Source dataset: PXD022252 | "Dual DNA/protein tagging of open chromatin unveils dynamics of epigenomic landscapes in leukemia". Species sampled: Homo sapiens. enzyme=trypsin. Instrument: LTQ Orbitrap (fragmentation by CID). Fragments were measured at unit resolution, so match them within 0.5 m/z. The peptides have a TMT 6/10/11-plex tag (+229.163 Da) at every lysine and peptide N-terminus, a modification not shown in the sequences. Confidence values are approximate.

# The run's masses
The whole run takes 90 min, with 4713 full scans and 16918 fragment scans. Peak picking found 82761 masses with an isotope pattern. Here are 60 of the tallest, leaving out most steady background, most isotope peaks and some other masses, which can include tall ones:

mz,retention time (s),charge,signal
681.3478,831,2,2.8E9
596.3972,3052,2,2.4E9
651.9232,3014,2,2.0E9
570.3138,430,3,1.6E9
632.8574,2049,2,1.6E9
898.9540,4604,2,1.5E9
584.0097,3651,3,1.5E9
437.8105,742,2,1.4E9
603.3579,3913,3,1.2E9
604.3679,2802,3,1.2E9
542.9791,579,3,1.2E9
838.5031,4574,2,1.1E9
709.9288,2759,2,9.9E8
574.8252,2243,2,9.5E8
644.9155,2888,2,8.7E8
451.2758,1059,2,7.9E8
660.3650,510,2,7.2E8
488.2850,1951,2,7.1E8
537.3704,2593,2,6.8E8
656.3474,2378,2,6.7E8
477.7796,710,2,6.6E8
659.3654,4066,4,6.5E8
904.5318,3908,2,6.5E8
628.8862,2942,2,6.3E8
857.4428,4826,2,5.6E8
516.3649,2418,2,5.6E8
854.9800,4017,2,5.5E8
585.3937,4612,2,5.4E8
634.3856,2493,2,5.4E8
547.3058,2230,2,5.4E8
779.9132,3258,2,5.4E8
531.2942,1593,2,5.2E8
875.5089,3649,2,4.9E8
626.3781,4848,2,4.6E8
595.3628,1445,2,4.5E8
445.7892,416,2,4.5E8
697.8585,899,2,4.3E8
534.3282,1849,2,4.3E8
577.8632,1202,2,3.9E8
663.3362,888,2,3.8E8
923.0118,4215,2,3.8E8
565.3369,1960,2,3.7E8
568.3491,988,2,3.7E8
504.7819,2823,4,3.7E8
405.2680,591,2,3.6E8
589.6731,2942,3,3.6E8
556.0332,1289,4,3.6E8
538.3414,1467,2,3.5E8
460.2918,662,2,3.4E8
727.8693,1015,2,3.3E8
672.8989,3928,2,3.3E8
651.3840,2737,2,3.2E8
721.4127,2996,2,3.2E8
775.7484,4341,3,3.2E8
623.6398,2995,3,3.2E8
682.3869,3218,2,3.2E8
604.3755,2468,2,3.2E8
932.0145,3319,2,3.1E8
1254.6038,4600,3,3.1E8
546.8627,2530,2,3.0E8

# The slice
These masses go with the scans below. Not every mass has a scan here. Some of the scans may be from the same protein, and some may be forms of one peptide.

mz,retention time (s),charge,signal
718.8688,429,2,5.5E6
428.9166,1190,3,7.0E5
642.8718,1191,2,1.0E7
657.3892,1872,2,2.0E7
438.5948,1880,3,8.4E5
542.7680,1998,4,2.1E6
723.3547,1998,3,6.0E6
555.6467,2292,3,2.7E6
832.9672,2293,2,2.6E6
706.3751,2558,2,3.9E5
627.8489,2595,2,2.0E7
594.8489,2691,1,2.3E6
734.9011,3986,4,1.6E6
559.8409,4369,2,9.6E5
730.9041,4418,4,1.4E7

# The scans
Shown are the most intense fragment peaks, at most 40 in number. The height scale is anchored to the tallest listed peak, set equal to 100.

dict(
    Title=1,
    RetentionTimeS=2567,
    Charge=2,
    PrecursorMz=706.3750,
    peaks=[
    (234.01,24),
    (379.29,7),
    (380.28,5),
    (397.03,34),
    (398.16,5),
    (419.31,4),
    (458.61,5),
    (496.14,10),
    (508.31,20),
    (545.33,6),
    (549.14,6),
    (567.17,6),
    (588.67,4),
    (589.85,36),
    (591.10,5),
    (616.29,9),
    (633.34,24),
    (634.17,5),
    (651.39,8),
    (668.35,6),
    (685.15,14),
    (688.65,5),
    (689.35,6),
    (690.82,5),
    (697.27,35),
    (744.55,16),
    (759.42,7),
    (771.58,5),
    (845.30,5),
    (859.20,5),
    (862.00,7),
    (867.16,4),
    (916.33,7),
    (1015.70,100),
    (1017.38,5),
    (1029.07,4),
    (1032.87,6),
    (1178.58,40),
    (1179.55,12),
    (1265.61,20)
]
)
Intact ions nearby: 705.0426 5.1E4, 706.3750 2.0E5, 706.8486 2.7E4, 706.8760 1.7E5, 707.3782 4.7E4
Sequence: AMLAGATAVYSQ
Reliability: 99%
Source protein: DNA repair protein RAD50 (RAD50, Q92878)
Fragment annotation:
mz,ion
234.01,y2
397.03,y3
496.14,y4
567.17,y5
668.35,y6
867.16,y9
545.33,b3
616.29,b4
744.55,b6
845.30,b7
916.33,b8
1015.70,b9
1178.58,b10
1265.61,b11
549.14,y5-H2O
697.27,precursor-H2O++
398.16,y3 13C
1179.55,b10 13C

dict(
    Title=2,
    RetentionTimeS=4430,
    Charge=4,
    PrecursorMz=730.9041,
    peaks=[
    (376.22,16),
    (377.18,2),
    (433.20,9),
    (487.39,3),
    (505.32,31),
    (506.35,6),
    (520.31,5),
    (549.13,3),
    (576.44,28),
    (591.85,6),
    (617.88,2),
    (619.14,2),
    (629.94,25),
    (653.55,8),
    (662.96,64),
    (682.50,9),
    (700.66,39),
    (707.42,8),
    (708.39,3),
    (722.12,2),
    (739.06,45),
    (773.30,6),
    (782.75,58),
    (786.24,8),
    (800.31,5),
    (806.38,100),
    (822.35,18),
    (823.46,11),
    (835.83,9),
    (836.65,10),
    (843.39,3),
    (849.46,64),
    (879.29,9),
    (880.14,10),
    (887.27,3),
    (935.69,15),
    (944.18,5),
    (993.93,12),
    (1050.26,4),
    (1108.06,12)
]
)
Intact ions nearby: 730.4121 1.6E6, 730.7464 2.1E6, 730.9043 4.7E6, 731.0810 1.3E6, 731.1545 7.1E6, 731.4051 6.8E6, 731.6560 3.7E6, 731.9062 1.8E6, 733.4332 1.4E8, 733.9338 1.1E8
Sequence: RLEGELVAHEPAIQNVLDMAEK
Reliability: 99%
Source protein: Spectrin alpha chain, erythrocytic 1 (SPTA1, P02549)
Fragment annotation:
mz,ion
376.22,y1
505.32,y2
576.44,y3
707.42,y4
822.35,y5
617.88,b9++
682.50,b10++
887.27,b14++
944.18,b15++
993.93,b16++
662.96,b16+++
1050.26,b17++
700.66,b17+++
1108.06,b18++
739.06,b18+++
782.75,b19+++
806.38,b20+++
849.46,b21+++
487.39,y2-H2O
935.69,y6 or b15-NH3++
377.18,y1 13C
506.35,y2 13C
708.39,y4 13C
823.46,y5 13C

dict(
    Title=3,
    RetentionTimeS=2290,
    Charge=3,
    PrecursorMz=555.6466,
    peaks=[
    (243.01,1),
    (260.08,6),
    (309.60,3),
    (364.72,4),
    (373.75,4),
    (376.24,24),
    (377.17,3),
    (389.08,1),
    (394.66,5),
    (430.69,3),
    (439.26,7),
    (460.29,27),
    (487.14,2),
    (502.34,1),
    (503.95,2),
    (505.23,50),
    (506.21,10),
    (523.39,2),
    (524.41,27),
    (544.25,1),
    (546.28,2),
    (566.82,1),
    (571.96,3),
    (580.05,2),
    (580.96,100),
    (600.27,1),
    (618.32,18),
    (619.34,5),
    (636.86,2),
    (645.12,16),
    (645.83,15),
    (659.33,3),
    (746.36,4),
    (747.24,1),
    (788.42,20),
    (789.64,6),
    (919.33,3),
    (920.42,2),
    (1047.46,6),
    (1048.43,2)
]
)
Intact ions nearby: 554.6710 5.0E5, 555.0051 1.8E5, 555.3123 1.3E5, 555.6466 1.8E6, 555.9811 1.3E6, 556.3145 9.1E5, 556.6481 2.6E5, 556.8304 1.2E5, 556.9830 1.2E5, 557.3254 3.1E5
Sequence: M(ox)EVISLQNEK
Reliability: 98%
Source protein: DNA repair protein RAD50 (RAD50, Q92878)
Fragment annotation:
mz,ion
376.24,y1
505.23,y2
430.69,y5++
377.17,b1
580.96,b8++
645.83,b9++

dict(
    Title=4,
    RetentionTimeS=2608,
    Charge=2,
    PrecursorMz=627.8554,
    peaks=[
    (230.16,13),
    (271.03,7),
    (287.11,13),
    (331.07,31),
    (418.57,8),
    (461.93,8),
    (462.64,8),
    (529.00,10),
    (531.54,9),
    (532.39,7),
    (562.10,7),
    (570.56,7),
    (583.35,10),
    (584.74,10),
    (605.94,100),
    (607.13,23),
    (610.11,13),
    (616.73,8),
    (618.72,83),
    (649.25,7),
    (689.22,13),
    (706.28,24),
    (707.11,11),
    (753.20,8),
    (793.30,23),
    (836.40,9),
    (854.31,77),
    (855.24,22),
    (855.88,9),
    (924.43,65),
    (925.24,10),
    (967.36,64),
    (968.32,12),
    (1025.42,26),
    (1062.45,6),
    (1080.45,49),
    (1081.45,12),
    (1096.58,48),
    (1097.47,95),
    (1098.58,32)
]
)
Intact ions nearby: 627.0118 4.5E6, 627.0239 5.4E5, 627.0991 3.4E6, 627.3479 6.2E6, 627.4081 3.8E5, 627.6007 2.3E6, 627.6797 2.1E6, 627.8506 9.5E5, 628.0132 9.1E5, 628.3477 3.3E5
Sequence: TMSGTFLLR
Reliability: 99%
Source protein: Signal transducer and activator of transcription 2 (STAT2, P52630)
Fragment annotation:
mz,ion
649.25,y5
706.28,y6
793.30,y7
924.43,y8
462.64,y8++
331.07,b1
854.31,b6
967.36,b7
1080.45,b8
271.03,y2-NH3
1062.45,b8-H2O
689.22,b5-H2O or y6-NH3
618.72,precursor-H2O++
707.11,y6 13C
855.24,b6 13C
925.24,y8 13C
968.32,b7 13C
1081.45,b8 13C

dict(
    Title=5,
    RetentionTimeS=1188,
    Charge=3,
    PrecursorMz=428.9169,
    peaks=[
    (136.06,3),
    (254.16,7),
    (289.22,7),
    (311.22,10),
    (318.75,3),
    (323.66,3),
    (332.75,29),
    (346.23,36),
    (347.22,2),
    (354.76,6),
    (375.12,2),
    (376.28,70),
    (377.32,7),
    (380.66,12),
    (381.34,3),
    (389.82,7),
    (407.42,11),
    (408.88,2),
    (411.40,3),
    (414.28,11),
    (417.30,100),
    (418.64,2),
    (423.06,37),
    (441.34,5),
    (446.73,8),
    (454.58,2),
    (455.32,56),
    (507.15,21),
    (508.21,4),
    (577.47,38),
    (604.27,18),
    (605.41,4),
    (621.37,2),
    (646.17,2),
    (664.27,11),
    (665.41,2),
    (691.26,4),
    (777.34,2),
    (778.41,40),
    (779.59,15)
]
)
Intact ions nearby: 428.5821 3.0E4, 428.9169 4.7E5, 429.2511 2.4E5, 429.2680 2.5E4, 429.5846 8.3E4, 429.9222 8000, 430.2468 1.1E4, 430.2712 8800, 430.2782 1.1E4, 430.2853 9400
Sequence: AIYSNMK
Reliability: 99%
Source protein: Sarcoplasmic/endoplasmic reticulum calcium ATPase 3 (ATP2A3, Q93084)
Fragment annotation:
mz,ion
376.28,y1
507.15,y2
254.16,y2++
621.37,y3
311.22,y3++
354.76,y4++
414.28,b2
577.47,b3
664.27,b4
332.75,b4++
778.41,b5
389.82,b5++
455.32,b6++
604.27,y3-NH3
323.66,b4-H2O++
380.66,b5-H2O++
446.73,b6-H2O++ or b6-NH3++
423.06,precursor-H2O+++
136.06,Imm-Y
377.32,y1 13C
508.21,y2 13C
605.41,y3-NH3 13C
665.41,b4 13C
779.59,b5 13C

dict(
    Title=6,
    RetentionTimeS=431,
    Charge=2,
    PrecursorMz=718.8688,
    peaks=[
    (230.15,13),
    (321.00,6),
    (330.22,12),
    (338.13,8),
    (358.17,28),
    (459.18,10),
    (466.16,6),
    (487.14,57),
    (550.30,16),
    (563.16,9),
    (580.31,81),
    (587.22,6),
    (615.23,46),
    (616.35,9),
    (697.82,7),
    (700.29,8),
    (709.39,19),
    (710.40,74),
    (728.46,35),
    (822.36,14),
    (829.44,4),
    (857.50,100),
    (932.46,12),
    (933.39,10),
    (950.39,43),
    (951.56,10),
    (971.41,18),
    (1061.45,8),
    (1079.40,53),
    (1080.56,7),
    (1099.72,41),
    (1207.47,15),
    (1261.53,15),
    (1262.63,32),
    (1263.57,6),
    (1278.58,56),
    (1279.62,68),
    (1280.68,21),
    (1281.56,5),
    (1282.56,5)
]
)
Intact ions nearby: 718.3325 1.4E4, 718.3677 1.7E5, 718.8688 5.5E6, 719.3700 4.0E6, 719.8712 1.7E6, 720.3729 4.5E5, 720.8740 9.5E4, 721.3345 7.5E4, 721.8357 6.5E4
Sequence: QEQIENQYR
Reliability: 99%
Source protein: Spectrin alpha chain, erythrocytic 1 (SPTA1, P02549)
Fragment annotation:
mz,ion
338.13,y2
466.16,y3
580.31,y4
709.39,y5
822.36,y6
950.39,y7
1079.40,y8
358.17,b1
487.14,b2
615.23,b3
728.46,b4
857.50,b5
971.41,b6
1099.72,b7
1262.63,b8
321.00,y2-NH3
563.16,y4-NH3
932.46,y7-H2O
1061.45,y8-H2O
330.22,a1
459.18,a2
587.22,a3
700.29,a4
829.44,a5
616.35,b3 13C
951.56,y7 13C
1080.56,y8 13C
1263.57,b8 13C

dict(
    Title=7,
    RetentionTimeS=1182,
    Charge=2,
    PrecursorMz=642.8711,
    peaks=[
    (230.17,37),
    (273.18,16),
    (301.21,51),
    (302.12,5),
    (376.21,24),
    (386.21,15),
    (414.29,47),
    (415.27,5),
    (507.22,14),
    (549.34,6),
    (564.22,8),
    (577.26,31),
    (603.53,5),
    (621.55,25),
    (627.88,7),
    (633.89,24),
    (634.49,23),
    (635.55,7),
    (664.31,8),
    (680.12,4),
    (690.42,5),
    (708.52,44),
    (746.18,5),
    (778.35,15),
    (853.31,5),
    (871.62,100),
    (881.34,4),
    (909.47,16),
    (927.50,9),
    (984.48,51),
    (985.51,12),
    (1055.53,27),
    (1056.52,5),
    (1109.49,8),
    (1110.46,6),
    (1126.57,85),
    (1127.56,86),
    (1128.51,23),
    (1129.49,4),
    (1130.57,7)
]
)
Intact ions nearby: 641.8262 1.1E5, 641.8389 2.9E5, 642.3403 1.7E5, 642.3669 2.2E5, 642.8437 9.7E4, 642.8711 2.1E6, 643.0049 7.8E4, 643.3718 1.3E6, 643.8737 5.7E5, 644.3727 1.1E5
Same neutral mass as scan 5, at another charge and at about the same time. Recurring here: scan 5's b2, b3, b4, b5, y1, y2 and y3.
Sequence: AIYSNMK
Reliability: 99%
Source protein: Sarcoplasmic/endoplasmic reticulum calcium ATPase 3 (ATP2A3, Q93084)
Fragment annotation:
mz,ion
376.21,y1
507.22,y2
621.55,y3
708.52,y4
871.62,y5
984.48,y6
301.21,b1
414.29,b2
577.26,b3
664.31,b4
778.35,b5
909.47,b6
690.42,y4-H2O
853.31,y5-H2O
273.18,a1
386.21,a2
549.34,a3
881.34,a6
633.89,precursor-H2O++
415.27,b2 13C
985.51,y6 13C

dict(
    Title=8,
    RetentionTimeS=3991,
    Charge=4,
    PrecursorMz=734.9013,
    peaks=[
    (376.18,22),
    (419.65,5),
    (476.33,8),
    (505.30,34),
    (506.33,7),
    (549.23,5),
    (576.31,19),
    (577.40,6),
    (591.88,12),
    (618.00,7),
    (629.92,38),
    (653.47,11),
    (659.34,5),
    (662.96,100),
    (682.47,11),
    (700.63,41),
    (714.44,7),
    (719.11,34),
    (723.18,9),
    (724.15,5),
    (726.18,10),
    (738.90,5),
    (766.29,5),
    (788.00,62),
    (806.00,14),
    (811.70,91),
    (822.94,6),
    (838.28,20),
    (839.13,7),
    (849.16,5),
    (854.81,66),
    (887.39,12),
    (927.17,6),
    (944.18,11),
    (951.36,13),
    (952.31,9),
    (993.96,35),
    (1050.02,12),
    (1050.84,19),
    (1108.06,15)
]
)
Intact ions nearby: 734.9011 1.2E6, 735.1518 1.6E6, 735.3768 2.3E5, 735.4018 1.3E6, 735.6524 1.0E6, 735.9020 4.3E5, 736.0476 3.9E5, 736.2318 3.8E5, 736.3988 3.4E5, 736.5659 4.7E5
Compared with scan 2, the neutral mass is about 15.99 Da heavier. The peaks in common include scan 2's b16++, b16+++, b17++, b17+++, b18++, y1, y2 and y3. Moved by the same mass, divided by the ion's charge: scan 2's b20+++ to 811.70, b21+++ to 854.81, y4 to 723.18, y5 to 838.28.
Sequence: RLEGELVAHEPAIQNVLDM(ox)AEK
Reliability: 99%
Source protein: Spectrin alpha chain, erythrocytic 1 (SPTA1, P02549)
Fragment annotation:
mz,ion
376.18,y1
505.30,y2
576.31,y3
723.18,y4
838.28,y5
419.65,y5++
951.36,y6
476.33,y6++
618.00,b9++
682.47,b10++
766.29,b12++
822.94,b13++
887.39,b14++
591.88,b14+++
944.18,b15++
629.92,b15+++
993.96,b16++
662.96,b16+++
1050.02,b17++
700.63,b17+++
1108.06,b18++
811.70,b20+++
854.81,b21+++
506.33,y2 13C
577.40,y3 13C
724.15,y4 13C
839.13,y5 13C
952.31,y6 13C

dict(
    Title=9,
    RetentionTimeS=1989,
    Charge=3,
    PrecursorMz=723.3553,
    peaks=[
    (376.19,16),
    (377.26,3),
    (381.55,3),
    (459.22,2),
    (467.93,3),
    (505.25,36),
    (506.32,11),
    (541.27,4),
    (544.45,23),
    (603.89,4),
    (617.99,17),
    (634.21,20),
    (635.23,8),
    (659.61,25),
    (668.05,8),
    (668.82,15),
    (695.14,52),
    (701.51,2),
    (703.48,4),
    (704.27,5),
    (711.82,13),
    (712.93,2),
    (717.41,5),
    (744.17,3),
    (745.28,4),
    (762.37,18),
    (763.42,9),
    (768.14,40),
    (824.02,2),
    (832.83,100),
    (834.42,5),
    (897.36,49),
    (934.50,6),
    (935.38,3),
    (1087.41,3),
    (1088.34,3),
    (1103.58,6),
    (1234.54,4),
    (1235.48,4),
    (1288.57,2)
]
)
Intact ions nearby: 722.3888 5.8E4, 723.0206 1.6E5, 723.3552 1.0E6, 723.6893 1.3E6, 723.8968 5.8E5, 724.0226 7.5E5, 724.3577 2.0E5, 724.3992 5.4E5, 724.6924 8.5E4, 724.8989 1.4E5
Sequence: HEDFEEAFTAQEEK
Reliability: 99%
Source protein: Spectrin alpha chain, erythrocytic 1 (SPTA1, P02549)
Fragment annotation:
mz,ion
376.19,y1
505.25,y2
634.21,y3
762.37,y4
934.50,y6
467.93,y6++
541.27,y7++
1087.41,b7
544.45,b7++
1234.54,b8
617.99,b8++
704.27,b10++
768.14,b11++
832.83,b12++
897.36,b13++
745.28,y4-NH3
659.61,b9-H2O++ or b9-NH3++
717.41,precursor-H2O+++
377.26,y1 13C
506.32,y2 13C
635.23,y3 13C
763.42,y4 13C
935.38,y6 13C
1235.48,b8 13C

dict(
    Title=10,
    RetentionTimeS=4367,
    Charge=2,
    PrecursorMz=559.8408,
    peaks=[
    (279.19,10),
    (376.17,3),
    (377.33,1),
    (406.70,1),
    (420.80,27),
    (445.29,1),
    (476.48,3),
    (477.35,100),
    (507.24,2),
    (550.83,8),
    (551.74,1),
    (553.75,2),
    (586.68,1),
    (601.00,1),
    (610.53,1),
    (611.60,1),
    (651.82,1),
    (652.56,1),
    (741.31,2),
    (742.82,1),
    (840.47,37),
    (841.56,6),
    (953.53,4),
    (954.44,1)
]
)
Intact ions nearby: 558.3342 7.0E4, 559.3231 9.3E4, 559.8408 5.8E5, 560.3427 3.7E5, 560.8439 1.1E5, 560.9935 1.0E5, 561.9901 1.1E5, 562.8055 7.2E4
Sequence: AVLNNVIF
Reliability: 75%
Source protein: DNA repair protein RAD50 (RAD50, Q92878), if the peptide is right
Fragment annotation:
mz,ion
279.19,y2
741.31,b5
840.47,b6
953.53,b7
550.83,precursor-H2O++
841.56,b6 13C
954.44,b7 13C

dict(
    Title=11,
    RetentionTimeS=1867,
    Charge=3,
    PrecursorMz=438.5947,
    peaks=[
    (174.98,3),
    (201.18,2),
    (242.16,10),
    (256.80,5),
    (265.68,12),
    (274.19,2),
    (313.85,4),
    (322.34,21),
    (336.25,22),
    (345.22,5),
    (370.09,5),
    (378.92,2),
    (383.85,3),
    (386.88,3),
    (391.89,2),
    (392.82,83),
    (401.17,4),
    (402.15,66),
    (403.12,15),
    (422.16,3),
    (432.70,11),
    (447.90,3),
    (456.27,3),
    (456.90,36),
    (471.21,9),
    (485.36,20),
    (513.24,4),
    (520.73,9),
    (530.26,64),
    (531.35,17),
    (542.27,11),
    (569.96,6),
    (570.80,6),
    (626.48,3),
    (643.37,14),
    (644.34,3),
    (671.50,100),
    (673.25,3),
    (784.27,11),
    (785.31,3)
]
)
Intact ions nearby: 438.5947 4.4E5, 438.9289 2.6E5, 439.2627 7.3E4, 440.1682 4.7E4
Sequence: LQAELQGAVR
Reliability: 99%
Source protein: E3 ubiquitin-protein ligase BRE1B (RNF40, O75150)
Fragment annotation:
mz,ion
174.98,y1
274.19,y2
345.22,y3
402.15,y4
530.26,y5
265.68,y5++
643.37,y6
322.34,y6++
386.88,y7++
422.16,y8++
471.21,b2
542.27,b3
671.50,b4
336.25,b4++
392.82,b5++
456.90,b6++
485.36,b7++
520.73,b8++
513.24,y5-NH3
383.85,b5-H2O++
447.90,b6-H2O++
432.70,precursor-H2O+++
403.12,y4 13C
531.35,y5 13C
644.34,y6 13C

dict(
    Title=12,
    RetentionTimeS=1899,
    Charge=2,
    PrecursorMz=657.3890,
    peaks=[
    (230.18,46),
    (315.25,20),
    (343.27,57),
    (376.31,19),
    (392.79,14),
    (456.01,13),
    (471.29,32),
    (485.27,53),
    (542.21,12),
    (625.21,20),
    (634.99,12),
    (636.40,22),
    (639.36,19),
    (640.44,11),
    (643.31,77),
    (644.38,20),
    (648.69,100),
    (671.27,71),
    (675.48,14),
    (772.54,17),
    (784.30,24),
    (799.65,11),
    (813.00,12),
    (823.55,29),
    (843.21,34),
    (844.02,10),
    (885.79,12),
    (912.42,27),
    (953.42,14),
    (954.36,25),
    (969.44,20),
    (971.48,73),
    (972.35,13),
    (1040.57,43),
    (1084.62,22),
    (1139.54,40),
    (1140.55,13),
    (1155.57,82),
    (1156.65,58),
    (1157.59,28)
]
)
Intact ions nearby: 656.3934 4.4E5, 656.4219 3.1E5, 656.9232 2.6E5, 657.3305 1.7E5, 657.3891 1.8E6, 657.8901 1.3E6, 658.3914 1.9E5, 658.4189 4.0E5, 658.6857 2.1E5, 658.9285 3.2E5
The same neutral mass as scan 11, at another charge. Recurring here: scan 11's b2, b3, b4 and y6.
Sequence: LQAELQGAVR
Reliability: 99%
Source protein: E3 ubiquitin-protein ligase BRE1B (RNF40, O75150)
Fragment annotation:
mz,ion
643.31,y6
772.54,y7
843.21,y8
971.48,y9
343.27,b1
471.29,b2
542.21,b3
671.27,b4
784.30,b5
912.42,b6
969.44,b7
1040.57,b8
1139.54,b9
953.42,y9-H2O
954.36,y9-NH3
315.25,a1
648.69,precursor-H2O++
644.38,y6 13C
844.02,y8 13C
972.35,y9 13C
1140.55,b9 13C

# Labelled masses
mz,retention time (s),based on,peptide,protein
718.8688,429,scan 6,QEQIENQYR,SPTA1
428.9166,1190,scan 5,AIYSNMK,ATP2A3
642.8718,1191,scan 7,AIYSNMK,ATP2A3
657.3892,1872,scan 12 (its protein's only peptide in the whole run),LQAELQGAVR,RNF40 (rests on one peptide)
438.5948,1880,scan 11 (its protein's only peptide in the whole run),LQAELQGAVR,RNF40 (rests on one peptide)
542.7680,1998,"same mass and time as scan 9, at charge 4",HEDFEEAFTAQEEK,SPTA1
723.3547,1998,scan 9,HEDFEEAFTAQEEK,SPTA1
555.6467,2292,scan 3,M(ox)EVISLQNEK,RAD50
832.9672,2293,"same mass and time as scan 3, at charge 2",M(ox)EVISLQNEK,RAD50
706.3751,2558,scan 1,AMLAGATAVYSQ,RAD50
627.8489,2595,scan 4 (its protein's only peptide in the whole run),TMSGTFLLR,STAT2 (rests on one peptide)
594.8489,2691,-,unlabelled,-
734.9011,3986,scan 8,RLEGELVAHEPAIQNVLDM(ox)AEK,SPTA1
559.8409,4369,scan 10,AVLNNVIF (uncertain),"RAD50, if the peptide is right"
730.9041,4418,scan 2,RLEGELVAHEPAIQNVLDMAEK,SPTA1

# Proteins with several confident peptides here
- Scans 1 and 3: 2 peptides of DNA repair protein RAD50 (RAD50, Q92878). These scans cover residues 502-511 and 657-668 of its 1312 residues. Scan 10 may belong here too.
- Scans 2, 6, 8 and 9: 3 peptides of Spectrin alpha chain, erythrocytic 1 (SPTA1, P02549). These scans cover residues 518-531, 1057-1065 and 1757-1778 of its 2419 residues.